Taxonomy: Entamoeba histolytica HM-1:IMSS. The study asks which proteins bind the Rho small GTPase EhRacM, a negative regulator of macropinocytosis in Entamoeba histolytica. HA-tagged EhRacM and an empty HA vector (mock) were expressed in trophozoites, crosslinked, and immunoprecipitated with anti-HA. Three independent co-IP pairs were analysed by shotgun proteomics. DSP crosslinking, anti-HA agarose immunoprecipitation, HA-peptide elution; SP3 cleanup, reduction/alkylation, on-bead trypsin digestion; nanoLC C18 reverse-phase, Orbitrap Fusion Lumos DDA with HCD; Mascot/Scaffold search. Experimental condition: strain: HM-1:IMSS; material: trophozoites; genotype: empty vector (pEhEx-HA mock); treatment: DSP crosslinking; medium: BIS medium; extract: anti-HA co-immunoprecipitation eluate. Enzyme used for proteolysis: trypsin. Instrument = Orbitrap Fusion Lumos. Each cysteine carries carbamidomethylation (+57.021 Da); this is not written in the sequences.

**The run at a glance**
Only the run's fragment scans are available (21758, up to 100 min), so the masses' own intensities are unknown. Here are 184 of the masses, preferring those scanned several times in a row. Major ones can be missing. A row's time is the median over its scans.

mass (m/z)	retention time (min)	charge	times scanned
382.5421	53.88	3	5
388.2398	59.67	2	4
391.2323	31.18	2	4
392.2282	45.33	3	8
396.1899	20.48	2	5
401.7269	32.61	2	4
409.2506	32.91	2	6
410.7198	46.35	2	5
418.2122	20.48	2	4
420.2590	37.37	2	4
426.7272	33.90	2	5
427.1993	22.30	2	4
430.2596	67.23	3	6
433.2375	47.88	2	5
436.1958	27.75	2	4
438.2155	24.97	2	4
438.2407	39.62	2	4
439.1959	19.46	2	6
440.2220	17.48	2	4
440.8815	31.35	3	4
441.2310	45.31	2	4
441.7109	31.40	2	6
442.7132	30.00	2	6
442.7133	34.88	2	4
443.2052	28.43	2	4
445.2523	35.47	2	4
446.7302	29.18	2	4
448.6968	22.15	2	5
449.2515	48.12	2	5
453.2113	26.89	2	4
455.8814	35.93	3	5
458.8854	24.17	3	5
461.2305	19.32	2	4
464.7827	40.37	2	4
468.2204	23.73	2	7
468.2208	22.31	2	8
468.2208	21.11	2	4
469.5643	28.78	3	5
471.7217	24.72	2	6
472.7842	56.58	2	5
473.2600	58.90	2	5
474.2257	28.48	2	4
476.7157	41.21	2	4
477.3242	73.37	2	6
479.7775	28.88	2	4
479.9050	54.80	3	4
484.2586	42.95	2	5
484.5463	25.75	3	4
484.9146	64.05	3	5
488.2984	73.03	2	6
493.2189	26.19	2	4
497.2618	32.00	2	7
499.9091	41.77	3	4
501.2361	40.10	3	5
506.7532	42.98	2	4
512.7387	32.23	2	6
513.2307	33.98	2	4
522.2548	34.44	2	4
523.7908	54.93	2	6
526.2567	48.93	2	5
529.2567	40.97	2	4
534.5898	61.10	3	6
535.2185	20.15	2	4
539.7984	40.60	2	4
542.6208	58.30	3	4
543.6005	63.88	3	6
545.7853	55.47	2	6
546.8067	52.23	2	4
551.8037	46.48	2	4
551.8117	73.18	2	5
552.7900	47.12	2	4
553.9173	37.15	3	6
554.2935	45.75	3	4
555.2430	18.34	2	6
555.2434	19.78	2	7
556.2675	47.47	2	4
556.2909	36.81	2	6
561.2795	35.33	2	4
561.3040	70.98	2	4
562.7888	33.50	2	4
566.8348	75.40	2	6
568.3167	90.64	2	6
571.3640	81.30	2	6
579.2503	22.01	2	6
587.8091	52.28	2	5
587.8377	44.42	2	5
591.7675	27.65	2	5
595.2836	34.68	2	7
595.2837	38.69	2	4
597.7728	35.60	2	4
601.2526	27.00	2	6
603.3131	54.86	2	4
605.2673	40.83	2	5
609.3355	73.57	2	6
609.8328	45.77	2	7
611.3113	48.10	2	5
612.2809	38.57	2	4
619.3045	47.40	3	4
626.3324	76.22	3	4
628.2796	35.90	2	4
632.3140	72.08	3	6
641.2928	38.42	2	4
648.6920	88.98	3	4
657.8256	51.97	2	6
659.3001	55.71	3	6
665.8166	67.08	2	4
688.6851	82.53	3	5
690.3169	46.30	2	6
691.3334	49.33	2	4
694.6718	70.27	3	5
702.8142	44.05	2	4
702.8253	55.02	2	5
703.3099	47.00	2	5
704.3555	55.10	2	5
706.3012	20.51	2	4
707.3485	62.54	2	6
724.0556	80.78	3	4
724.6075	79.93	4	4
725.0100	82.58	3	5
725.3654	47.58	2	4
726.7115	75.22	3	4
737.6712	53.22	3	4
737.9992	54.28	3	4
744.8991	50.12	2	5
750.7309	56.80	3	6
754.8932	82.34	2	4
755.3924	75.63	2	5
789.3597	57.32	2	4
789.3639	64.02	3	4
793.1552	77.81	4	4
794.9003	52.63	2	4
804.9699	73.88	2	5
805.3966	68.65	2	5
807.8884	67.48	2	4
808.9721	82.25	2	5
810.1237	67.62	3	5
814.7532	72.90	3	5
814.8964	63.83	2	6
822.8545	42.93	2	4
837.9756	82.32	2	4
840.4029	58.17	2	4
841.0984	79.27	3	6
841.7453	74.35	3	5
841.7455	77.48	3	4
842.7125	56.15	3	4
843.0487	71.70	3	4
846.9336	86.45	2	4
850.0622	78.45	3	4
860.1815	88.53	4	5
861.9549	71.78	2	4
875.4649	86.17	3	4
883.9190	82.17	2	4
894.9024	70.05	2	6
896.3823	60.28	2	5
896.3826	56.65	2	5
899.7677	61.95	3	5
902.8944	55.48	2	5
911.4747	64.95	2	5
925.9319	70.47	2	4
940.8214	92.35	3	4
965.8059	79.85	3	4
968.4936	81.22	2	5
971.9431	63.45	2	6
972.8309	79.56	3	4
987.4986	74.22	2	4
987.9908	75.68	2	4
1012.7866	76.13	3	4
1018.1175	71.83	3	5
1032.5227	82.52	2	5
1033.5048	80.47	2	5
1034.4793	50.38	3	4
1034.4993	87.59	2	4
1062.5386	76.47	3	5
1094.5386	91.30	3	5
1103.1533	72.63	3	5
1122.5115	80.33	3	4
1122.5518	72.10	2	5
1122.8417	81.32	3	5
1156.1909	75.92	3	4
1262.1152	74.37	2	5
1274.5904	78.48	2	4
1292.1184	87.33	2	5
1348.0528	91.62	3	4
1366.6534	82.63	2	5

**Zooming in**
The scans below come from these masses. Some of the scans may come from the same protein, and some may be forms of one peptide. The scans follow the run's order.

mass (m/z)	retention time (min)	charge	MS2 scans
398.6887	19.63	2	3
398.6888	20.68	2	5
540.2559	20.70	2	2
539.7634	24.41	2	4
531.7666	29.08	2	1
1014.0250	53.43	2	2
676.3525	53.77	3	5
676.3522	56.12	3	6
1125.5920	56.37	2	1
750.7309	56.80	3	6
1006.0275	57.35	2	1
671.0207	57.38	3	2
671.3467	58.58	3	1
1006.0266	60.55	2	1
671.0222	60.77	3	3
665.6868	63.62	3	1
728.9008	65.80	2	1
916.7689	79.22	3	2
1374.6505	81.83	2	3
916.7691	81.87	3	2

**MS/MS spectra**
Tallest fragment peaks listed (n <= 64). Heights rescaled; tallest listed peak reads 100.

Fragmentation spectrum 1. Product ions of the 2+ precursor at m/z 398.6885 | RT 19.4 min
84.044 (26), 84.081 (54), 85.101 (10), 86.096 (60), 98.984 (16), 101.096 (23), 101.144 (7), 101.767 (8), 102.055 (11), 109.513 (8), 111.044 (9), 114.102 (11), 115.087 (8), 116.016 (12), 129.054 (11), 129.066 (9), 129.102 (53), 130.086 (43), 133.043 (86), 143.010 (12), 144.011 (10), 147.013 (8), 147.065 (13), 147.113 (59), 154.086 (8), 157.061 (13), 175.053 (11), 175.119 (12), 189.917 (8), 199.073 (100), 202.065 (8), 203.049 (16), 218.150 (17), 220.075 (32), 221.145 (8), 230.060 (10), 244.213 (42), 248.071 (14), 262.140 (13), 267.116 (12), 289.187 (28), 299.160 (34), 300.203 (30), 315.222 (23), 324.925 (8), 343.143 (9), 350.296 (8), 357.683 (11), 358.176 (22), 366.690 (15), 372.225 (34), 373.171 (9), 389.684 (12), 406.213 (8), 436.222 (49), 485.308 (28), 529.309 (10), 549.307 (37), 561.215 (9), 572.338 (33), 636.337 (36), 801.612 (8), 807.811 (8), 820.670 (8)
Assignments:
147.11	y1
218.15	y2
289.19	y3
436.22	y4
549.31	y5
636.34	y6
248.07	b2
129.10	y1-H2O
130.09	y1-NH3
372.23	y4-CH4SO
485.31	y5-CH4SO
572.34	y6-CH4SO
230.06	b2-H2O
343.14	b3-H2O
561.22	b5-H2O
133.04	a1
220.08	a2
366.69	p-CH4SO^2
389.68	p-H2O^2
84.08	imm K-NH3
86.10	imm L/I
Possible peptides: {"CSIM(+15.99)AAK": 0.99}

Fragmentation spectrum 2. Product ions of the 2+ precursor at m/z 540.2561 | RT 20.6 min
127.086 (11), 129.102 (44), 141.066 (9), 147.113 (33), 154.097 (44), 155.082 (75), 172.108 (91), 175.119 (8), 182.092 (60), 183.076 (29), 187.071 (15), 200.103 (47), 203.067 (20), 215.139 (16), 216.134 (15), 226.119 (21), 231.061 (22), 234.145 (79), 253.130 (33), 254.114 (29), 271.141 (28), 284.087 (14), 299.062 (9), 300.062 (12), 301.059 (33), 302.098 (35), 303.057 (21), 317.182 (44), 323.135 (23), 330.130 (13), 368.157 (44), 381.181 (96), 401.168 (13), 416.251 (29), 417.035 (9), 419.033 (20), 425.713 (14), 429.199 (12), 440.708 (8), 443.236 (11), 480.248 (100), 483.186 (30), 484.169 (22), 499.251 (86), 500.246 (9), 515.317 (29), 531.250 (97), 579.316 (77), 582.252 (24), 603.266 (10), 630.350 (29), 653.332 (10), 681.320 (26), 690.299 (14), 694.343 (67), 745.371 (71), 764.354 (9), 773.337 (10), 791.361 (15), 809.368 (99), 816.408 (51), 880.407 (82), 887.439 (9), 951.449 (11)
Assignments:
147.11	y1
234.15	y2
381.18	y3
480.25	y4
579.32	y5
694.34	y6
809.37	y7
880.41	y8
440.71	y8^2
951.45	y9
200.10	b2
271.14	b3
129.10	y1-H2O
216.13	y2-H2O
317.18	y3-CH4SO
416.25	y4-CH4SO
515.32	y5-CH4SO
630.35	y6-CH4SO
745.37	y7-CH4SO
791.36	y7-H2O
816.41	y8-CH4SO
182.09	b2-H2O
183.08	b2-NH3
253.13	b3-H2O
254.11	b3-NH3
368.16	b4-H2O
483.19	b5-H2O
484.17	b5-NH3
582.25	b6-H2O
681.32	b7-H2O
172.11	a2
531.25	p-H2O^2
187.07	internal-AN(+0.98)
203.07	internal-N(+0.98)D-CO
231.06	internal-N(+0.98)D
302.10	internal-AN(+0.98)D
330.13	internal-N(+0.98)DV
401.17	internal-AN(+0.98)DV
429.20	internal-N(+0.98)DVV
Possible peptides: {"QAAN(+0.98)DVVM(+15.99)SK": 0.99}

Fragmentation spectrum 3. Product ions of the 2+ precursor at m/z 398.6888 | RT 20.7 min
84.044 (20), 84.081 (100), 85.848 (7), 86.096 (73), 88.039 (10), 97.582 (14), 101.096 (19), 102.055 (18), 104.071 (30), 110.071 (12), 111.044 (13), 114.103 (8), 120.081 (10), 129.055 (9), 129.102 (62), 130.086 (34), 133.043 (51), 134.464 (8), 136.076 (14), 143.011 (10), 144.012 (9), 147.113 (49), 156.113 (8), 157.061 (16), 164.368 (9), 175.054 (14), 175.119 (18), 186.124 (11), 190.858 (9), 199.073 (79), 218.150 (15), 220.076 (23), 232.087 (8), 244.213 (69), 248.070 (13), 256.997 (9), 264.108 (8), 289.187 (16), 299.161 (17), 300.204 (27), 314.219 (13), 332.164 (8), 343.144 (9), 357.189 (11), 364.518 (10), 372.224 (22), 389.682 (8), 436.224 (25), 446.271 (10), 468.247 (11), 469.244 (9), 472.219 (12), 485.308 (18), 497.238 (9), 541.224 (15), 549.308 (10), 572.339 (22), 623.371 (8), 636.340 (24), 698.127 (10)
Same precursor as scan 1. The peaks in common include scan 1's b2, y1, y2, y3, y4, y5 and y6.
Assignments:
147.11	y1
218.15	y2
289.19	y3
436.22	y4
549.31	y5
636.34	y6
248.07	b2
129.10	y1-H2O
130.09	y1-NH3
372.22	y4-CH4SO
485.31	y5-CH4SO
572.34	y6-CH4SO
343.14	b3-H2O
133.04	a1
220.08	a2
389.68	p-H2O^2
332.16	internal-IM(+15.99)A
84.08	imm K-NH3
86.10	imm L/I
Possible peptides: {"CSIM(+15.99)AAK": 0.99}

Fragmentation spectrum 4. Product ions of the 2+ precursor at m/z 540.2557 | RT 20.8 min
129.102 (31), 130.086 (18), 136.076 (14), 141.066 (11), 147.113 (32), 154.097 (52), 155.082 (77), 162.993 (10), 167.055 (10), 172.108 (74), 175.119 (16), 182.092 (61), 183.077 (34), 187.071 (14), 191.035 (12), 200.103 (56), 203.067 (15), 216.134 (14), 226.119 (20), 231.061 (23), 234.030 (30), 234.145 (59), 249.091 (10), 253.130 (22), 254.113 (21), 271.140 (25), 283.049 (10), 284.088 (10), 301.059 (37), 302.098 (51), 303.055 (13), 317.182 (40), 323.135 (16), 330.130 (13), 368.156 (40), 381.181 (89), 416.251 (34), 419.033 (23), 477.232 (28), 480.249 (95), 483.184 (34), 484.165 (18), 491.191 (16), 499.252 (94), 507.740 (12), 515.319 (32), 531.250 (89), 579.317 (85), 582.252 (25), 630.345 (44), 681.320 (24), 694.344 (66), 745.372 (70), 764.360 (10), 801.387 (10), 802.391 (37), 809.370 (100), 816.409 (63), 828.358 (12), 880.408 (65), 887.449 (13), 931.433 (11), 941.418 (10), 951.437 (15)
Same precursor as scan 2 and at about the same time. The peaks in common include that scan's y2, y3, y4, y5, y6, y7, y8 and y9.
Assignments:
147.11	y1
234.15	y2
381.18	y3
480.25	y4
579.32	y5
694.34	y6
809.37	y7
880.41	y8
951.44	y9
200.10	b2
271.14	b3
129.10	y1-H2O
130.09	y1-NH3
216.13	y2-H2O
317.18	y3-CH4SO
416.25	y4-CH4SO
515.32	y5-CH4SO
630.35	y6-CH4SO
745.37	y7-CH4SO
816.41	y8-CH4SO
887.45	y9-CH4SO
182.09	b2-H2O
183.08	b2-NH3
253.13	b3-H2O
254.11	b3-NH3
368.16	b4-H2O
483.18	b5-H2O
484.17	b5-NH3
582.25	b6-H2O
681.32	b7-H2O
828.36	b8-H2O
172.11	a2
531.25	p-H2O^2
187.07	internal-AN(+0.98)
203.07	internal-N(+0.98)D-CO
231.06	internal-N(+0.98)D
302.10	internal-AN(+0.98)D
330.13	internal-N(+0.98)DV
Possible peptides: {"QAAN(+0.98)DVVM(+15.99)SK": 0.99}

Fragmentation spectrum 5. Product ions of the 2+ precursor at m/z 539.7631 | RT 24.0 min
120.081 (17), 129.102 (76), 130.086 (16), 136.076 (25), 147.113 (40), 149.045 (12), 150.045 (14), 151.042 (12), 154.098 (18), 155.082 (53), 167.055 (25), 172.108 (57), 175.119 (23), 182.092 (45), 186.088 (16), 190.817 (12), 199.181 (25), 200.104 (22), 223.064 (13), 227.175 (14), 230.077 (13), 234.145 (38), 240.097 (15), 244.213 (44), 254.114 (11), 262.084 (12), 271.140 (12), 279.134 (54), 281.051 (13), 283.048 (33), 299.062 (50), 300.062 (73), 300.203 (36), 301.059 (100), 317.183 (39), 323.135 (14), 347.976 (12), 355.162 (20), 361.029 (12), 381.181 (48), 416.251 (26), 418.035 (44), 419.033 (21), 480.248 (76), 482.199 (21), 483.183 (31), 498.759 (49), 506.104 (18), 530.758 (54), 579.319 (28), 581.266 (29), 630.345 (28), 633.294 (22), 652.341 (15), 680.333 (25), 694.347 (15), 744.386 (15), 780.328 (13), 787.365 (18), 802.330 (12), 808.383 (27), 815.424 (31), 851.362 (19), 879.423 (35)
Compared with scan 4, the neutral mass is about 0.99 Da lighter. Shared peaks include that scan's b2, b3, y1, y2, y3, y4, y5 and y6. Moved by the same mass: scan 4's y7 to 808.38, y8 to 879.42.
Assignments:
147.11	y1
234.15	y2
381.18	y3
480.25	y4
579.32	y5
694.35	y6
808.38	y7
879.42	y8
200.10	b2
271.14	b3
129.10	y1-H2O
130.09	y1-NH3
317.18	y3-CH4SO
416.25	y4-CH4SO
630.35	y6-CH4SO
744.39	y7-CH4SO
815.42	y8-CH4SO
182.09	b2-H2O
254.11	b3-NH3
482.20	b5-H2O
483.18	b5-NH3
581.27	b6-H2O
680.33	b7-H2O
172.11	a2
530.76	p-H2O^2
Possible peptides: {"QAANDVVM(+15.99)SK": 0.99}

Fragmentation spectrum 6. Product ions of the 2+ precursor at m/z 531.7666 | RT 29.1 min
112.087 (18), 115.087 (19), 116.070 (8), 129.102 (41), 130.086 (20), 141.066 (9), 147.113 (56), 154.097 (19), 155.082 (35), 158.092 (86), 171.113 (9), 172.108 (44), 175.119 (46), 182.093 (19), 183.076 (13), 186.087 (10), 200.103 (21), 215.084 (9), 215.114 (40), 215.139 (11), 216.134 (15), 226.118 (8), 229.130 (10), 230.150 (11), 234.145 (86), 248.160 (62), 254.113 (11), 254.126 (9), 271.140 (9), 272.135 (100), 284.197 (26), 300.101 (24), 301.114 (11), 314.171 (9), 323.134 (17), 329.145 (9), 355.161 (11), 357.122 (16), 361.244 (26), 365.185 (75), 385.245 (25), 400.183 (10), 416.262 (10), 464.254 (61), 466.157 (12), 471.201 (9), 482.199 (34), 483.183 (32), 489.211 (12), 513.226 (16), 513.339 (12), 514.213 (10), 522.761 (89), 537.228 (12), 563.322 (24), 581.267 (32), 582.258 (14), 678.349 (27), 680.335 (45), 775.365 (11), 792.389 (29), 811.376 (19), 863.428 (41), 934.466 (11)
Compared with scan 5, the neutral mass is about 15.99 Da lighter. The peaks in common include that scan's b2, b3, y1 and y2. Shifted by that mass: that scan's y3 to 365.19, y4 to 464.25, y5 to 563.32, y6 to 678.35, y7 to 792.39.
Assignments:
147.11	y1
234.15	y2
365.19	y3
464.25	y4
563.32	y5
678.35	y6
792.39	y7
863.43	y8
934.47	y9
200.10	b2
271.14	b3
129.10	y1-H2O
130.09	y1-NH3
216.13	y2-H2O
775.37	y7-NH3
182.09	b2-H2O
183.08	b2-NH3
254.11	b3-NH3
482.20	b5-H2O
483.18	b5-NH3
581.27	b6-H2O
680.34	b7-H2O
811.38	b8-H2O
172.11	a2
522.76	p-H2O^2
158.09	internal-AN-CO
186.09	internal-AN
301.11	internal-AND
314.17	internal-DVV
329.15	internal-NDV
400.18	internal-ANDV
Possible peptides: {"QAANDVVMSK": 0.99}

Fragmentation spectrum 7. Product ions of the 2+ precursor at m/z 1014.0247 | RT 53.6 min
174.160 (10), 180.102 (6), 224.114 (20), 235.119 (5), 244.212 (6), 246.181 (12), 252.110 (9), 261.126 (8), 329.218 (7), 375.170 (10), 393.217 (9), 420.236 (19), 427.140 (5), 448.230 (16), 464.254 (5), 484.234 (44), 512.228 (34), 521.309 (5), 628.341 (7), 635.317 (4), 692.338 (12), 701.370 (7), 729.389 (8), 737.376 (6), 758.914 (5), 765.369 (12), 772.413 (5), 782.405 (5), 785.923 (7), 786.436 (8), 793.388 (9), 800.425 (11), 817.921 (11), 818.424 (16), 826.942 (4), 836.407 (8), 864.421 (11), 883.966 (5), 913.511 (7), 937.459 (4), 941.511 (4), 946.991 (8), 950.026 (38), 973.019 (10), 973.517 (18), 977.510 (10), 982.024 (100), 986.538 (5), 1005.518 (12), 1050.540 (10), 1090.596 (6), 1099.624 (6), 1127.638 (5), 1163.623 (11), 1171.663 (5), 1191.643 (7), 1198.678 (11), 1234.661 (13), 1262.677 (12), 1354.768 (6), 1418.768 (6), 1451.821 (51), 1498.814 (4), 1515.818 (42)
Assignments:
246.18	y2
393.22	y3
464.25	y4
635.32	y6
692.34	y7
793.39	y8
864.42	y9
977.51	y10
1090.60	y11
1191.64	y12
1262.68	y13
1418.77	y15
1515.82	y16
826.94	y17^2
883.97	y18^2
261.13	b2
375.17	b3
512.23	b4
765.37	b7
836.41	b8
937.46	b9
1050.54	b10
1163.62	b11
1234.66	b12
782.41	b16^2
817.92	b17^2
329.22	y3-CH4SO
628.34	y7-CH4SO
729.39	y8-CH4SO
800.43	y9-CH4SO
913.51	y10-CH4SO
1127.64	y12-CH4SO
1198.68	y13-CH4SO
1354.77	y15-CH4SO
701.37	y15-NH3^2
1451.82	y16-CH4SO
818.42	y17-NH3^2
448.23	b4-CH4SO
772.41	b8-CH4SO
986.54	b10-CH4SO
1099.62	b11-CH4SO
484.23	a4
737.38	a7
982.02	p-CH4SO^2
1005.52	p-NH3^2
Possible peptides: {"LM(+15.99)NHPGVATILATGGNAM(+15.99)VK": 0.99}

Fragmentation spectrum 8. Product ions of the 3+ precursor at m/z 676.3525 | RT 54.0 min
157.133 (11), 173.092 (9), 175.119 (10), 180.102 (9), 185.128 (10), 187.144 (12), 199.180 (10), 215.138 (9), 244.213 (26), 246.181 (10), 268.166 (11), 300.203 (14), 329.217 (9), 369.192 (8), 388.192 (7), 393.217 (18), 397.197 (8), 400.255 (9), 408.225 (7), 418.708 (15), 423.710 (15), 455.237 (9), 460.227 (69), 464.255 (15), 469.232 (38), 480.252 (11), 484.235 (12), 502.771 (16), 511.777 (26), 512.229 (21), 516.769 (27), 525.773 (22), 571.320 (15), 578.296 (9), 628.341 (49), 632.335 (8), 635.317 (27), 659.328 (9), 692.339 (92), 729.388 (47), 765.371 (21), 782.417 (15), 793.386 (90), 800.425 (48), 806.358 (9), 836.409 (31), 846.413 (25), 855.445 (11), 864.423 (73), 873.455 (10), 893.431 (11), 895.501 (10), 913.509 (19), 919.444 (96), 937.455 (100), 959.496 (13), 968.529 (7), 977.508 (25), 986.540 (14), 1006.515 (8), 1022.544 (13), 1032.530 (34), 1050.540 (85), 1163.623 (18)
Same neutral mass as scan 7, in a different charge state and at about the same time. Shared peaks include that scan's y2, y3, y4, y6, y7, y8, y9 and y10.
Assignments:
246.18	y2
393.22	y3
464.26	y4
578.30	y5
635.32	y6
692.34	y7
793.39	y8
397.20	y8^2
864.42	y9
977.51	y10
512.23	b4
765.37	b7
836.41	b8
418.71	b8^2
937.46	b9
469.23	b9^2
1050.54	b10
525.77	b10^2
1163.62	b11
329.22	y3-CH4SO
400.26	y4-CH4SO
571.32	y6-CH4SO
628.34	y7-CH4SO
729.39	y8-CH4SO
388.19	y8-H2O^2
800.43	y9-CH4SO
846.41	y9-H2O
423.71	y9-H2O^2
913.51	y10-CH4SO
959.50	y10-H2O
480.25	y10-H2O^2
873.46	b9-CH4SO
919.44	b9-H2O
460.23	b9-H2O^2
986.54	b10-CH4SO
1032.53	b10-H2O
516.77	b10-H2O^2
484.24	a4
1022.54	a10
157.13	internal-LA-CO
173.09	internal-AT
185.13	internal-LA
187.14	internal-TI-CO
215.14	internal-TI
Possible peptides: {"LM(+15.99)NHPGVATILATGGNAM(+15.99)VK": 0.99}

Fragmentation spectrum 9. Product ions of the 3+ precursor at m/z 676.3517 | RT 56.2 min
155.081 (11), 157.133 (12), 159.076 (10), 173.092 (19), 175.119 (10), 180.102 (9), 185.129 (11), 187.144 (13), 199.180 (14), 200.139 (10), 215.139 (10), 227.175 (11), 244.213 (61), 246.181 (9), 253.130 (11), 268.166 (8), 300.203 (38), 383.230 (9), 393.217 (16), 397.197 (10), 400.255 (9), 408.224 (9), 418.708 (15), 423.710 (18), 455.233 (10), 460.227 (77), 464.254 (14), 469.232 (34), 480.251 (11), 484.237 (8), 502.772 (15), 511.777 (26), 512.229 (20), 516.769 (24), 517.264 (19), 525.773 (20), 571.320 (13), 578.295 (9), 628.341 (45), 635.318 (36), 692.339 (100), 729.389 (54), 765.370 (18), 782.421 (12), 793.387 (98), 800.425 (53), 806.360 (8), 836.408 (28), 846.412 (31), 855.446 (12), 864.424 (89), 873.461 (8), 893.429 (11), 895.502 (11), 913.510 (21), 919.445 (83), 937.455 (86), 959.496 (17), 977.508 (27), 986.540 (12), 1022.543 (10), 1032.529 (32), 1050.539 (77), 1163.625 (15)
Same neutral mass as scan 7, at another charge, but 3 min later. The peaks in common include that scan's y2, y3, y4, y6, y7, y8, y9 and y10.
Assignments:
246.18	y2
393.22	y3
464.25	y4
578.30	y5
635.32	y6
692.34	y7
793.39	y8
397.20	y8^2
864.42	y9
977.51	y10
512.23	b4
765.37	b7
836.41	b8
418.71	b8^2
937.46	b9
469.23	b9^2
1050.54	b10
525.77	b10^2
1163.63	b11
400.26	y4-CH4SO
571.32	y6-CH4SO
628.34	y7-CH4SO
729.39	y8-CH4SO
800.43	y9-CH4SO
846.41	y9-H2O
423.71	y9-H2O^2
913.51	y10-CH4SO
959.50	y10-H2O
480.25	y10-H2O^2
873.46	b9-CH4SO
919.45	b9-H2O
460.23	b9-H2O^2
986.54	b10-CH4SO
1032.53	b10-H2O
516.77	b10-H2O^2
517.26	b10-NH3^2
484.24	a4
1022.54	a10
155.08	internal-PG
157.13	internal-LA-CO
159.08	internal-TG
173.09	internal-AT
185.13	internal-LA
187.14	internal-TI-CO
199.18	internal-IL-CO
215.14	internal-TI
227.18	internal-IL
Possible peptides: {"LM(+15.99)NHPGVATILATGGNAM(+15.99)VK": 0.99}

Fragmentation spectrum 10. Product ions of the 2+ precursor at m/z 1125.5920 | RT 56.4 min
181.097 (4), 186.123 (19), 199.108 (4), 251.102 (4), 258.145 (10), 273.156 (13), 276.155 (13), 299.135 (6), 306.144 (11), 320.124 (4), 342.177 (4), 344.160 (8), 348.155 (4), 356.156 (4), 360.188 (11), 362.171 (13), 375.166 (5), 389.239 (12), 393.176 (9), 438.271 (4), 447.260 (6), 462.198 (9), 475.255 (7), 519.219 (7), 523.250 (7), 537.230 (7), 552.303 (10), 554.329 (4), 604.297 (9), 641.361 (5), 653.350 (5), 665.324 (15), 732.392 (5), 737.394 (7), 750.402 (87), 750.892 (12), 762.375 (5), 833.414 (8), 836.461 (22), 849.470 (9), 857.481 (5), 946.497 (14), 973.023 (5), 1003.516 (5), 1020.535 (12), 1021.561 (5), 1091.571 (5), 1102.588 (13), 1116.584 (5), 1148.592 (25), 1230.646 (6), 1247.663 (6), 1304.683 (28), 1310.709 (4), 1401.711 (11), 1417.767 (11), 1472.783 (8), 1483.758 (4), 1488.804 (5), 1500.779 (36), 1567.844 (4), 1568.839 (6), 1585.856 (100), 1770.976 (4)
Assignments:
276.16	y2
389.24	y3
552.30	y4
653.35	y5
750.40	y6
849.47	y7
1020.54	y9
1091.57	y10
1148.59	y11
1247.66	y12
1304.68	y13
1417.77	y14
1488.80	y15
1585.86	y16
857.48	y17^2
1770.98	y18
973.02	y20^2
306.14	b3
393.18	b4
537.23	b6
665.32	b7
762.38	b8
833.41	b9
946.50	b10
1003.52	b11
1102.59	b12
1230.65	b14
1401.71	b16
1500.78	b17
750.89	b17^2
258.15	y2-H2O
732.39	y6-H2O
1567.84	y16-H2O
1568.84	y16-NH3
375.17	b4-H2O
462.20	b5-H2O
519.22	b6-H2O
1483.76	b17-NH3
1472.78	a17
1116.58	p-H2O^2
181.10	internal-PT-H2O
186.12	internal-GK
199.11	internal-PT
251.10	internal-YS
273.16	internal-SGK
342.18	internal-AGNV
344.16	internal-PTY-H2O
360.19	internal-SSGK
362.17	internal-PTY
438.27	internal-PALGV
475.26	internal-PTYI
604.30	internal-PTYIE
Possible peptides: {"AAYSSGKPALGVGAGNVPTYIEK": 0.99}

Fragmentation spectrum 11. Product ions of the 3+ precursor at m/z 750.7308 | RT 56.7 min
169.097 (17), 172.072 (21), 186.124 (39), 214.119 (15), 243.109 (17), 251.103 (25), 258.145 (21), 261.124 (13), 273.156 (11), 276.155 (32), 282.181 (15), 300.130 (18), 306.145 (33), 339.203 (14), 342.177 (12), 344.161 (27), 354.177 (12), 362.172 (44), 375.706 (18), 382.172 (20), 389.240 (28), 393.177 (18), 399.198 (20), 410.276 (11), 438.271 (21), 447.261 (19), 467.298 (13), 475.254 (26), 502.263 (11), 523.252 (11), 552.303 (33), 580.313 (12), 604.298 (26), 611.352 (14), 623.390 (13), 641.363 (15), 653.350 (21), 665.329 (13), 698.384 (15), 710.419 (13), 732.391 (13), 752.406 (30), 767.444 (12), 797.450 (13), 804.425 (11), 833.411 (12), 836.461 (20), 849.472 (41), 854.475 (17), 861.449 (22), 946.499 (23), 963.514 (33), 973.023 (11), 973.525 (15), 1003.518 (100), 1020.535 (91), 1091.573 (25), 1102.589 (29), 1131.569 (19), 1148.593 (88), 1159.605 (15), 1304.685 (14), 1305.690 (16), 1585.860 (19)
Same neutral mass as scan 10, in a different charge state and at about the same time. The peaks in common include that scan's y5, y7, y9, y10, y11, y13, y16 and y20^2.
Assignments:
276.16	y2
389.24	y3
552.30	y4
653.35	y5
375.71	y6^2
849.47	y7
963.51	y8
1020.54	y9
1091.57	y10
1148.59	y11
1304.69	y13
1585.86	y16
973.02	y20^2
306.15	b3
393.18	b4
665.33	b7
833.41	b9
946.50	b10
1003.52	b11
502.26	b11^2
1102.59	b12
1159.61	b13
580.31	b13^2
258.15	y2-H2O
732.39	y6-H2O
1131.57	y11-NH3
169.10	internal-PA
172.07	internal-GN
186.12	internal-GK
214.12	internal-NV
243.11	internal-AGN
251.10	internal-YS
273.16	internal-SGK
282.18	internal-PAL
300.13	internal-GAGN
339.20	internal-PALG
342.18	internal-AGNV
344.16	internal-PTY-H2O
362.17	internal-PTY
410.28	internal-KPAL
438.27	internal-PALGV
475.25	internal-PTYI
604.30	internal-PTYIE
973.53	y20^2 isotope
1305.69	y13 isotope
Possible peptides: {"AAYSSGKPALGVGAGNVPTYIEK": 0.99}

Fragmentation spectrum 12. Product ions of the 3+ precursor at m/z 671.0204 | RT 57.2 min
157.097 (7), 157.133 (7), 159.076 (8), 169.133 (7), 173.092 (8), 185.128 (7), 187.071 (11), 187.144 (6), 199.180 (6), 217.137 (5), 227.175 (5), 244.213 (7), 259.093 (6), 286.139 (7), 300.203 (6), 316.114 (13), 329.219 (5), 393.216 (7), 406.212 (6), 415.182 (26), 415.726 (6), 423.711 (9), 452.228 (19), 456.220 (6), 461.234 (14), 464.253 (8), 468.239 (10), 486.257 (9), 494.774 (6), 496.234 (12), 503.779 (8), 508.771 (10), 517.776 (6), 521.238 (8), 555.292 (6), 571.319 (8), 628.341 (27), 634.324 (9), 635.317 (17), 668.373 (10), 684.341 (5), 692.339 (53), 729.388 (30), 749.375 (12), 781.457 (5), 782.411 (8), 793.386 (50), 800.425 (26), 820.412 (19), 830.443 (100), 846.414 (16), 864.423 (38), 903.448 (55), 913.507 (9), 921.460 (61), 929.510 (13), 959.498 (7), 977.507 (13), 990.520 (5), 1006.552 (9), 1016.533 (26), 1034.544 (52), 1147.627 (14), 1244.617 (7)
Against scan 9, this peptide measures about 15.99 Da lighter. Shared peaks include scan 9's y3, y4, y6, y7, y8, y9 and y10. Shifted by that mass, divided by the ion's charge: that scan's b4 to 496.23, b7 to 749.38, b8 to 820.41, b9 to 921.46, b9^2 to 461.23.
Assignments:
393.22	y3
464.25	y4
635.32	y6
692.34	y7
793.39	y8
864.42	y9
977.51	y10
496.23	b4
749.38	b7
820.41	b8
921.46	b9
461.23	b9^2
1034.54	b10
517.78	b10^2
1147.63	b11
329.22	y3-CH4SO
571.32	y6-CH4SO
628.34	y7-CH4SO
729.39	y8-CH4SO
800.43	y9-CH4SO
846.41	y9-H2O
423.71	y9-H2O^2
913.51	y10-CH4SO
959.50	y10-H2O
903.45	b9-H2O
452.23	b9-H2O^2
1016.53	b10-H2O
508.77	b10-H2O^2
217.14	a2
468.24	a4
1006.55	a10
157.10	internal-GV
157.13	internal-LA-CO
159.08	internal-TG
173.09	internal-AT
185.13	internal-LA
199.18	internal-IL-CO
227.18	internal-IL
Possible peptides: {"LMNHPGVATILATGGNAM(+15.99)VK": 0.99}

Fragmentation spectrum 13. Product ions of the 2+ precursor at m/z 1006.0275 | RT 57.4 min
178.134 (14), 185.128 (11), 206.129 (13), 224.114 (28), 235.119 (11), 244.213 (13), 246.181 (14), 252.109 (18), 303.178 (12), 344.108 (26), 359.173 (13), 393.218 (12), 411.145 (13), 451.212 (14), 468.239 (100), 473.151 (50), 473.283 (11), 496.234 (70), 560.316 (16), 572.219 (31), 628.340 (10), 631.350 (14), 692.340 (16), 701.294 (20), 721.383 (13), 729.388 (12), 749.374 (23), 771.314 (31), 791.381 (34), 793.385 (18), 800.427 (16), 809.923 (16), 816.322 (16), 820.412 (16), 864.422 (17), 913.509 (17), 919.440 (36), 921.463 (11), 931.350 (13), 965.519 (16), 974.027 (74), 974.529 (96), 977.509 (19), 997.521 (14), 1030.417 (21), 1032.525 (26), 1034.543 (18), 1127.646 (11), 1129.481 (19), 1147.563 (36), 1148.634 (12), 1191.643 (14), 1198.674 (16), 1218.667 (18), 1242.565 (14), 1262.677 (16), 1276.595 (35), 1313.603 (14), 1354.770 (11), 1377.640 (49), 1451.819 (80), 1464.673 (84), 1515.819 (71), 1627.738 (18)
The same neutral mass as scan 12, in a different charge state and at about the same time. The peaks in common include scan 12's b8, b9, b10, y3, y7, y8, y9 and y10.
Assignments:
246.18	y2
393.22	y3
692.34	y7
793.39	y8
864.42	y9
977.51	y10
1191.64	y12
1262.68	y13
1515.82	y16
359.17	b3
496.23	b4
749.37	b7
820.41	b8
921.46	b9
1034.54	b10
1218.67	b12
809.92	b17^2
628.34	y7-CH4SO
729.39	y8-CH4SO
800.43	y9-CH4SO
913.51	y10-CH4SO
1127.65	y12-CH4SO
1198.67	y13-CH4SO
1354.77	y15-CH4SO
1451.82	y16-CH4SO
468.24	a4
721.38	a7
974.03	p-CH4SO^2
997.52	p-NH3^2
974.53	p-CH4SO^2 isotope
Possible peptides: {"LMNHPGVATILATGGNAM(+15.99)VK": 0.99}

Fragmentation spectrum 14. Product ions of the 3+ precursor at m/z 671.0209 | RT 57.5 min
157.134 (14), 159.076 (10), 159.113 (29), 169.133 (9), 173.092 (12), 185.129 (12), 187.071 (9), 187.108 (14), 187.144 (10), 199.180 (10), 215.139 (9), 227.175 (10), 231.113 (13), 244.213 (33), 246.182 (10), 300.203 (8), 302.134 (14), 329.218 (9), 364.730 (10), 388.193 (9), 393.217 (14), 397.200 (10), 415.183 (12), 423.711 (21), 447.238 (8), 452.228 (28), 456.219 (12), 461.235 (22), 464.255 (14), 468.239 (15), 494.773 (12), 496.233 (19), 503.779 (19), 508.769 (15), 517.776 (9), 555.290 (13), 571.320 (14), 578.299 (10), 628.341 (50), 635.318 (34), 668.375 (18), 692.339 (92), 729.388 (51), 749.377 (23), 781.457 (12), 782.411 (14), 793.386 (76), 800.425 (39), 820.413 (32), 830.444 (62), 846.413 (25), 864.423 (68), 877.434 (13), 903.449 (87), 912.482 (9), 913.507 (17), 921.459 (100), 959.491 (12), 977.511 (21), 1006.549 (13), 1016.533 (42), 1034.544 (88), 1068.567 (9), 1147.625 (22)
The same neutral mass as scan 13, in a different charge state and at about the same time. Shared peaks include scan 13's b9, b10, y2, y3, y7, y8, y9 and y10.
Assignments:
246.18	y2
393.22	y3
464.26	y4
578.30	y5
635.32	y6
692.34	y7
793.39	y8
397.20	y8^2
864.42	y9
977.51	y10
496.23	b4
749.38	b7
820.41	b8
921.46	b9
461.24	b9^2
1034.54	b10
517.78	b10^2
1147.63	b11
329.22	y3-CH4SO
571.32	y6-CH4SO
628.34	y7-CH4SO
729.39	y8-CH4SO
388.19	y8-H2O^2
800.43	y9-CH4SO
846.41	y9-H2O
423.71	y9-H2O^2
913.51	y10-CH4SO
959.49	y10-H2O
903.45	b9-H2O
452.23	b9-H2O^2
1016.53	b10-H2O
508.77	b10-H2O^2
468.24	a4
1006.55	a10
157.13	internal-LA-CO
159.08	internal-TG
173.09	internal-AT
185.13	internal-LA
187.14	internal-TI-CO
199.18	internal-IL-CO
215.14	internal-TI
227.18	internal-IL
Possible peptides: {"LMNHPGVATILATGGNAM(+15.99)VK": 0.99}

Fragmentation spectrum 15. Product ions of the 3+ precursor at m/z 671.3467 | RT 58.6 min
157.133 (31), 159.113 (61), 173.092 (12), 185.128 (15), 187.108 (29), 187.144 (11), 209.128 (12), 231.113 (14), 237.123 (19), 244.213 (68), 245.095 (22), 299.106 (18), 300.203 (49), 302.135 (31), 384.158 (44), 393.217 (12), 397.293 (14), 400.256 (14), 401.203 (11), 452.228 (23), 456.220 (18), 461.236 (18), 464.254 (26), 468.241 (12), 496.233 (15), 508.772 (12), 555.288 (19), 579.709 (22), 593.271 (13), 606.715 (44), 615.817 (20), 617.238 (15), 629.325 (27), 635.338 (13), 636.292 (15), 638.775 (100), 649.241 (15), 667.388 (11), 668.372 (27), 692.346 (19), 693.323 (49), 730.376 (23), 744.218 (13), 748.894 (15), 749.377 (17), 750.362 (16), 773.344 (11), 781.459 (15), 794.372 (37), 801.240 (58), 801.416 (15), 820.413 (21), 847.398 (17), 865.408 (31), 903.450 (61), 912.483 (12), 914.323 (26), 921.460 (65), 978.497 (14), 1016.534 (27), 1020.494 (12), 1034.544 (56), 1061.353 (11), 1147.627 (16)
Relative to scan 14, the neutral mass is about 0.98 Da heavier. Shared peaks include scan 14's b7, b8, b9, b9^2, b10, b11, y3 and y4. Moved by the same mass: scan 14's y7 to 693.32, y8 to 794.37, y9 to 865.41, y10 to 978.50.
Assignments:
393.22	y3
464.25	y4
693.32	y7
794.37	y8
865.41	y9
978.50	y10
496.23	b4
749.38	b7
820.41	b8
921.46	b9
461.24	b9^2
1034.54	b10
1147.63	b11
400.26	y4-CH4SO
629.33	y7-CH4SO
730.38	y8-CH4SO
847.40	y9-H2O
903.45	b9-H2O
452.23	b9-H2O^2
1016.53	b10-H2O
508.77	b10-H2O^2
801.42	b17-H2O^2
468.24	a4
Possible peptides: {"LMNHPGVATILATGGN(+0.98)AM(+15.99)VK": 0.95}

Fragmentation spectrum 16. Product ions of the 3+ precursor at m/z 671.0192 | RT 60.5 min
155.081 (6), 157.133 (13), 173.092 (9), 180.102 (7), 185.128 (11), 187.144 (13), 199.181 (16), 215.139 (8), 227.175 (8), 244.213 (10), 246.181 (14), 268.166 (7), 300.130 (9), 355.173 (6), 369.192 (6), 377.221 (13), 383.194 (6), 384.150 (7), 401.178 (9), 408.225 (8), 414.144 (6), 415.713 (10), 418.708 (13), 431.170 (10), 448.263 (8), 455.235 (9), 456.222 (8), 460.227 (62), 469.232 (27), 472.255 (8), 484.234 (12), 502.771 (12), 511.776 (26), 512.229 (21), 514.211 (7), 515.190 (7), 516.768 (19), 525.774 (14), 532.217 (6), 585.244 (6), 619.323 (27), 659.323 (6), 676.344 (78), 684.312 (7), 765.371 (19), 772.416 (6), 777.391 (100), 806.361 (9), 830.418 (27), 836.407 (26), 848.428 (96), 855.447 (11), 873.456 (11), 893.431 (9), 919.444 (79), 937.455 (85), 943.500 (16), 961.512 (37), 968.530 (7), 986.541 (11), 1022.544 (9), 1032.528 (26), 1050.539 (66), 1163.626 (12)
Against scan 9, this peptide measures about 16.00 Da lighter. The peaks in common include that scan's b8, b8^2, b9, b9^2, b10, b10^2, b11 and y2. Shifted by that mass: that scan's y3 to 377.22, y4 to 448.26, y6 to 619.32, y7 to 676.34, y8 to 777.39.
Assignments:
246.18	y2
377.22	y3
448.26	y4
619.32	y6
676.34	y7
777.39	y8
848.43	y9
961.51	y10
512.23	b4
765.37	b7
383.19	b7^2
836.41	b8
418.71	b8^2
937.46	b9
469.23	b9^2
1050.54	b10
525.77	b10^2
1163.63	b11
659.32	y7-NH3
830.42	y9-H2O
415.71	y9-H2O^2
943.50	y10-H2O
472.26	y10-H2O^2
873.46	b9-CH4SO
919.44	b9-H2O
460.23	b9-H2O^2
986.54	b10-CH4SO
1032.53	b10-H2O
516.77	b10-H2O^2
484.23	a4
1022.54	a10
155.08	internal-PG
157.13	internal-LA-CO
173.09	internal-AT
185.13	internal-LA
187.14	internal-TI-CO
199.18	internal-IL-CO
215.14	internal-TI
227.18	internal-IL
300.13	internal-GGNA
Possible peptides: {"LM(+15.99)NHPGVATILATGGNAMVK": 0.99}

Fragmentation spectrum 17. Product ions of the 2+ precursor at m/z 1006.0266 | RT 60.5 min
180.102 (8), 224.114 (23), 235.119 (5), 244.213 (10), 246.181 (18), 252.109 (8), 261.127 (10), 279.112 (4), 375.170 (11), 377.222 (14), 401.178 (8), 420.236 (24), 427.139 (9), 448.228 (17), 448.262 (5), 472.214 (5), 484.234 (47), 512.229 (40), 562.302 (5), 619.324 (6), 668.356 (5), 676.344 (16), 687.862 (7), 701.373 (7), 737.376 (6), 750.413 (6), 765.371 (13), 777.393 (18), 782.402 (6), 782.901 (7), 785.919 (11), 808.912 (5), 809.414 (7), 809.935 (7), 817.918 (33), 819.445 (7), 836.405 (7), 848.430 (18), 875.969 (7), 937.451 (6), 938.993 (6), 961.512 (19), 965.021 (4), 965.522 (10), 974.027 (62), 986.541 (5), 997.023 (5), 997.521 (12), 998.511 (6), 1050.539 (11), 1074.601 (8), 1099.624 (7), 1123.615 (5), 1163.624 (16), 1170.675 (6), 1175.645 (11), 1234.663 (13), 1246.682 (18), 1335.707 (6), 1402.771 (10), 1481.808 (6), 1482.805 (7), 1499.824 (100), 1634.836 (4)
Same neutral mass as scan 16, in a different charge state and at about the same time. The peaks in common include scan 16's y2, y3, y4, y6, y7, y8, y9 and y10.
Assignments:
246.18	y2
377.22	y3
448.26	y4
562.30	y5
619.32	y6
676.34	y7
777.39	y8
848.43	y9
961.51	y10
1074.60	y11
1175.65	y12
1246.68	y13
1402.77	y15
1499.82	y16
750.41	y16^2
875.97	y18^2
261.13	b2
375.17	b3
512.23	b4
765.37	b7
836.41	b8
937.45	b9
1050.54	b10
1163.62	b11
1234.66	b12
1335.71	b13
668.36	b13^2
782.40	b16^2
1634.84	b17
817.92	b17^2
1481.81	y16-H2O
1482.81	y16-NH3
809.94	y17-H2O^2
448.23	b4-CH4SO
701.37	b7-CH4SO
986.54	b10-CH4SO
1099.62	b11-CH4SO
687.86	b14-H2O^2
808.91	b17-H2O^2
484.23	a4
737.38	a7
974.03	p-CH4SO^2
997.02	p-H2O^2
997.52	p-NH3^2
224.11	internal-NH-CO
235.12	internal-HP
252.11	internal-NH
782.90	b16^2 isotope
809.41	b17-H2O^2 isotope
Possible peptides: {"LM(+15.99)NHPGVATILATGGNAMVK": 0.99}

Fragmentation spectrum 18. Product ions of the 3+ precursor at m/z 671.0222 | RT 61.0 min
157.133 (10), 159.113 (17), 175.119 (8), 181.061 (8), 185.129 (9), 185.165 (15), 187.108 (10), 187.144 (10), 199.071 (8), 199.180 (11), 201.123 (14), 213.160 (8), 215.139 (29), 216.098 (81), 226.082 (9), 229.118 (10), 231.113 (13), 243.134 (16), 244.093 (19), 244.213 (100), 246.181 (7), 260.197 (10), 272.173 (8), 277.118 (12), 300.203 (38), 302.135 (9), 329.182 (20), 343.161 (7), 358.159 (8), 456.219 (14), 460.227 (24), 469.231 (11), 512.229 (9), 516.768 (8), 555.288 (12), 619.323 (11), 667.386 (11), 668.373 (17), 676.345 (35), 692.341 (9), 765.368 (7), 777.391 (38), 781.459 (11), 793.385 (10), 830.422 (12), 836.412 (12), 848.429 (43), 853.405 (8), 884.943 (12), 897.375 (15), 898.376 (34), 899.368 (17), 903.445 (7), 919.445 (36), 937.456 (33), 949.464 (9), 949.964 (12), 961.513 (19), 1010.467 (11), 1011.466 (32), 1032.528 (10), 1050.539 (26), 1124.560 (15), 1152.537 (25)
Same neutral mass as scan 17, in a different charge state and at about the same time. The peaks in common include that scan's b9, b10, y2, y6, y7, y8, y9 and y10.
Assignments:
246.18	y2
619.32	y6
676.35	y7
777.39	y8
848.43	y9
961.51	y10
512.23	b4
765.37	b7
836.41	b8
937.46	b9
469.23	b9^2
1050.54	b10
830.42	y9-H2O
919.45	b9-H2O
460.23	b9-H2O^2
1032.53	b10-H2O
516.77	b10-H2O^2
216.10	internal-TGG
329.18	internal-GVAT
Possible peptides: {"LM(+15.99)NHPGVATILATGGNAMVK": 0.99}

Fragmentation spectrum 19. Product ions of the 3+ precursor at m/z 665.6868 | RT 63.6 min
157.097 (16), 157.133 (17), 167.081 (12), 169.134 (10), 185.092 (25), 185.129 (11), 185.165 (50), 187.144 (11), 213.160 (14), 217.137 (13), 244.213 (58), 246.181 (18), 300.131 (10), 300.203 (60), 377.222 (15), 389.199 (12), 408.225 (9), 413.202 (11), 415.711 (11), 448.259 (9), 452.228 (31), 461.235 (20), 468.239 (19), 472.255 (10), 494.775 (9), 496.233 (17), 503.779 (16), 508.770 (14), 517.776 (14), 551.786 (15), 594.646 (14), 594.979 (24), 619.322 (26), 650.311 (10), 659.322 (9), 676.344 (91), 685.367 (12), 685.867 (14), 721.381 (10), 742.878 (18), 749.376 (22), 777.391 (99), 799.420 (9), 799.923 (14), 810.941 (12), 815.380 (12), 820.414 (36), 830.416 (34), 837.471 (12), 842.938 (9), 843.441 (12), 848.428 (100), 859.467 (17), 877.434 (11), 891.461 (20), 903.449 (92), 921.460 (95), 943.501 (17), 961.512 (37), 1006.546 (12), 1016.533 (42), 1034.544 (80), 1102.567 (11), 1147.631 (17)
Compared with scan 16, the neutral mass is about 16.00 Da lighter. The peaks in common include scan 16's y2, y3, y4, y6, y7, y8, y9 and y10. Shifted by that mass, divided by the ion's charge: scan 16's b4 to 496.23, b7 to 749.38, b8 to 820.41, b9 to 921.46, b9^2 to 461.24.
Assignments:
246.18	y2
377.22	y3
448.26	y4
619.32	y6
676.34	y7
777.39	y8
389.20	y8^2
848.43	y9
961.51	y10
496.23	b4
650.31	b6
749.38	b7
820.41	b8
921.46	b9
461.24	b9^2
1034.54	b10
517.78	b10^2
1147.63	b11
659.32	y7-NH3
830.42	y9-H2O
415.71	y9-H2O^2
943.50	y10-H2O
472.26	y10-H2O^2
903.45	b9-H2O
452.23	b9-H2O^2
1016.53	b10-H2O
508.77	b10-H2O^2
217.14	a2
468.24	a4
721.38	a7
1006.55	a10
157.10	internal-GV
157.13	internal-LA-CO
185.13	internal-LA
300.13	internal-GGNA
Possible peptides: {"LMNHPGVATILATGGNAMVK": 0.99}

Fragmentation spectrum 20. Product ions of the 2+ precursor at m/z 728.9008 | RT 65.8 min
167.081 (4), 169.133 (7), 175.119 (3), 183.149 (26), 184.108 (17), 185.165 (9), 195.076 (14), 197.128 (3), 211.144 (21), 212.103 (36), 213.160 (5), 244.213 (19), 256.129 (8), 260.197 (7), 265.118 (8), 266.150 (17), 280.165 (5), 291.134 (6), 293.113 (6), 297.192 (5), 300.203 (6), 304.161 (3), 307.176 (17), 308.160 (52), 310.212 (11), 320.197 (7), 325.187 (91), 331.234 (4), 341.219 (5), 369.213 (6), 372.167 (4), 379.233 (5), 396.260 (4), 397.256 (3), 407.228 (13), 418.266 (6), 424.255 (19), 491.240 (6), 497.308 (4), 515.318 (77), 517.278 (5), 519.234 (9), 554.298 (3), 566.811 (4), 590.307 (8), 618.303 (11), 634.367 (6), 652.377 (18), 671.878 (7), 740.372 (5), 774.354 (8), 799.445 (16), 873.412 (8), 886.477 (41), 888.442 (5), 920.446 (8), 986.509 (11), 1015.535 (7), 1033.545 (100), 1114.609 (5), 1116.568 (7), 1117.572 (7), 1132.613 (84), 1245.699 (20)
Assignments:
260.20	y2
331.23	y3
418.27	y4
515.32	y5
652.38	y6
799.45	y7
886.48	y8
1033.55	y9
517.28	y9^2
1132.61	y10
566.81	y10^2
1245.70	y11
671.88	y12^2
212.10	b2
325.19	b3
424.26	b4
497.31	y5-H2O
634.37	y6-H2O
1015.54	y9-H2O
1114.61	y10-H2O
195.08	b2-NH3
307.18	b3-H2O
308.16	b3-NH3
407.23	b4-NH3
554.30	b5-NH3
184.11	a2
297.19	a3
396.26	a4
183.15	internal-PI-CO
185.17	internal-IV-CO
211.14	internal-PI
213.16	internal-IV
256.13	internal-PSA
310.21	internal-PIV
369.21	internal-PSAL
372.17	internal-SFH
519.23	internal-FSFH
Possible peptides: {"NPIVFSFHPSALK": 0.99}

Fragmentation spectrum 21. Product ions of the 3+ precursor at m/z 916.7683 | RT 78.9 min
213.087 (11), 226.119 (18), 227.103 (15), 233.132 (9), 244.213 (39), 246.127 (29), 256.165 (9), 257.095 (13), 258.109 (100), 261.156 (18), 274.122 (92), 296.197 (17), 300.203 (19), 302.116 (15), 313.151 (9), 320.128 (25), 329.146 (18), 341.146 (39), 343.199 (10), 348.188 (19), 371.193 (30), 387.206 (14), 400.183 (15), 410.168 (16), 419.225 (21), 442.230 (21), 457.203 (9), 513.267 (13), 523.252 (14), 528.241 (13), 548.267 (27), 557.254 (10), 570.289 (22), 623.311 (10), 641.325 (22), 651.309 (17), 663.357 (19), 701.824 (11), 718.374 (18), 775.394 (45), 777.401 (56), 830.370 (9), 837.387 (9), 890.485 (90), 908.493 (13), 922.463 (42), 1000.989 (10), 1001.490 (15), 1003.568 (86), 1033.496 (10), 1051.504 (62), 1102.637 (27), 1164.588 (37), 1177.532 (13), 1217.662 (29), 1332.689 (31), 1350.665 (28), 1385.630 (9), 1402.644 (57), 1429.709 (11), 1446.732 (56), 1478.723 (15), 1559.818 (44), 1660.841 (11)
Assignments:
261.16	y2
348.19	y3
419.23	y4
548.27	y5
718.37	y7
775.39	y8
922.46	y9
1051.50	y10
1164.59	y11
1350.67	y12
1478.72	y13
258.11	b3
371.19	b4
1033.50	y10-H2O
343.20	a4
226.12	internal-GAP
256.17	internal-AAI
341.15	internal-PEN
Possible peptides: {"DAAISAGAPENCIQWIEFGGIEASNK": 0.98}
Another precursor seems to contribute: LCLNDDVILNNNFLR (2+, m/z 916.97): b2 274.12, b3 387.21, y5 663.36, y6 777.40, b7 830.37, y7 890.49, y8 1003.57, y9 1102.64, y10 1217.66, y11 1332.69, y12 1446.73, y13 1559.82

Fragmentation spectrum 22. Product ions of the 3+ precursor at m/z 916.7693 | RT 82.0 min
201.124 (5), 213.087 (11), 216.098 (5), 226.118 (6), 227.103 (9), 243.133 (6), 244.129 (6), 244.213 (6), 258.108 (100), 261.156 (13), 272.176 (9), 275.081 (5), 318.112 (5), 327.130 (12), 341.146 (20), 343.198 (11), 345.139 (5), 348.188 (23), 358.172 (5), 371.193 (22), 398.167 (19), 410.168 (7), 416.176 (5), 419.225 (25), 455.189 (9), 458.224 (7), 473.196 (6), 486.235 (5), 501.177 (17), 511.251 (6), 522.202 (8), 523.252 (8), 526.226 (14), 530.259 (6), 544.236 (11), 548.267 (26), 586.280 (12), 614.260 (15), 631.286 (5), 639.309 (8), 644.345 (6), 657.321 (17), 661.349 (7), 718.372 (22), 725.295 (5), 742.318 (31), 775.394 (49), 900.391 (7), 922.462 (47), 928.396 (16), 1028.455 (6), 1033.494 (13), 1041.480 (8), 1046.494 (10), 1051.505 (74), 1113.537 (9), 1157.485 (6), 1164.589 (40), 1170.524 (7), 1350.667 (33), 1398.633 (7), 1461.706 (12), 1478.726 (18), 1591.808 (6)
Same precursor as scan 21, but 3 min later. The peaks in common include that scan's y5, y7, y8, y9, y10, y11, y12 and y13.
Assignments:
261.16	y2
348.19	y3
419.23	y4
548.27	y5
661.35	y6
718.37	y7
775.39	y8
922.46	y9
1051.51	y10
1164.59	y11
1350.67	y12
1478.73	y13
1591.81	y14
1046.49	y18^2
258.11	b3
371.19	b4
458.22	b5
586.28	b7
657.32	b8
1157.49	b12
1398.63	b14
244.13	y2-NH3
530.26	y5-H2O
1033.49	y10-H2O
1461.71	y13-NH3
511.25	b6-H2O
639.31	b8-H2O
343.20	a4
201.12	internal-IS
216.10	internal-SAG
226.12	internal-GAP
227.10	internal-PE
243.13	internal-IE
275.08	internal-NC
341.15	internal-PEN
501.18	internal-PENC
614.26	internal-PENCI
742.32	internal-PENCIQ
Possible peptides: {"DAAISAGAPENCIQWIEFGGIEASNK": 0.99}

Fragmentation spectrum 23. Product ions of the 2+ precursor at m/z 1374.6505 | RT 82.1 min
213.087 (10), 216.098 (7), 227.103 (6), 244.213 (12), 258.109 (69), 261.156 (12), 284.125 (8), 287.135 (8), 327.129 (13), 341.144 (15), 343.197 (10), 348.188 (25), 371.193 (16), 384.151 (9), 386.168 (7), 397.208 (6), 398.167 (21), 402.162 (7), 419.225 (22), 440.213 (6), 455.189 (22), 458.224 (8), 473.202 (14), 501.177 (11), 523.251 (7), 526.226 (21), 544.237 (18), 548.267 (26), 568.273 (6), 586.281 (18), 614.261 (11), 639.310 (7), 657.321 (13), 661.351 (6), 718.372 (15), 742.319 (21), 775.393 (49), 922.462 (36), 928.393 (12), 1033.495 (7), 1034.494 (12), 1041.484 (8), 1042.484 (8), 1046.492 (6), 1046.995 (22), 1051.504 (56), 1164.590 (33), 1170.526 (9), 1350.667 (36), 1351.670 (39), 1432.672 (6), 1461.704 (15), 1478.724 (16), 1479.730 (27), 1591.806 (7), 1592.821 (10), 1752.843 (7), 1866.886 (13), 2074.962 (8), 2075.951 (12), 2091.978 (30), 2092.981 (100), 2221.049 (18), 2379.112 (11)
The same neutral mass as scan 22, in a different charge state and at about the same time. Shared peaks include scan 22's y8, y9, y10, y11, y12, y13, y14 and y18^2.
Assignments:
261.16	y2
348.19	y3
419.23	y4
548.27	y5
661.35	y6
718.37	y7
775.39	y8
922.46	y9
1051.50	y10
1164.59	y11
1350.67	y12
1478.72	y13
1591.81	y14
2091.98	y18
1046.49	y18^2
258.11	b3
371.19	b4
458.22	b5
586.28	b7
657.32	b8
1033.50	y10-H2O
1461.70	y13-NH3
2074.96	y18-NH3
440.21	b5-H2O
568.27	b7-H2O
639.31	b8-H2O
343.20	a4
216.10	internal-SAG
227.10	internal-PE
287.14	internal-SAGA
341.14	internal-PEN
402.16	internal-EASN
501.18	internal-PENC
614.26	internal-PENCI
742.32	internal-PENCIQ
1351.67	y12 isotope
1479.73	y13 isotope
1592.82	y14 isotope
2075.95	y18-NH3 isotope
Possible peptides: {"DAAISAGAPENCIQWIEFGGIEASNK": 0.99}

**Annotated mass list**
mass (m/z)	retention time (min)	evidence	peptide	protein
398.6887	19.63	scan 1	CSIM(+15.99)AAK	ADH2
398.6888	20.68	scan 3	CSIM(+15.99)AAK	ADH2
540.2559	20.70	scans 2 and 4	QAAN(+0.98)DVVM(+15.99)SK	ADH2
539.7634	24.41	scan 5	QAANDVVM(+15.99)SK	ADH2
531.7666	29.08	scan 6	QAANDVVMSK	ADH2
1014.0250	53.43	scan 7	LM(+15.99)NHPGVATILATGGNAM(+15.99)VK	ADH2
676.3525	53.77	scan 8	LM(+15.99)NHPGVATILATGGNAM(+15.99)VK	ADH2
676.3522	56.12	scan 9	LM(+15.99)NHPGVATILATGGNAM(+15.99)VK	ADH2
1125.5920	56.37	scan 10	AAYSSGKPALGVGAGNVPTYIEK	ADH2
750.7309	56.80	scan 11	AAYSSGKPALGVGAGNVPTYIEK	ADH2
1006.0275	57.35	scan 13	LMNHPGVATILATGGNAM(+15.99)VK	ADH2
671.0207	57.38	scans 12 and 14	LMNHPGVATILATGGNAM(+15.99)VK	ADH2
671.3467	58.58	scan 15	LMNHPGVATILATGGN(+0.98)AM(+15.99)VK	ADH2
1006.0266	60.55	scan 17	LM(+15.99)NHPGVATILATGGNAMVK	ADH2
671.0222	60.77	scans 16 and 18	LM(+15.99)NHPGVATILATGGNAMVK	ADH2
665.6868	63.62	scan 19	LMNHPGVATILATGGNAMVK	ADH2
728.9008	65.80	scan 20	NPIVFSFHPSALK	ADH2
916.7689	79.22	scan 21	DAAISAGAPENCIQWIEFGGIEASNK	ADH2
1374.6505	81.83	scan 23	DAAISAGAPENCIQWIEFGGIEASNK	ADH2
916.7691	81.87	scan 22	DAAISAGAPENCIQWIEFGGIEASNK	ADH2

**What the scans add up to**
- Scans 1, 2, 3, 4, 5, 6, 7, 8, 9, 10, 11, 12, 13, 14, 15, 16, 17, 18, 19, 20, 21, 22 and 23: 6 peptides of Aldehyde-alcohol dehydrogenase 2 (ADH2, Q24803). These scans cover residues 138-157, 161-229 and 235-244 of its 870 residues.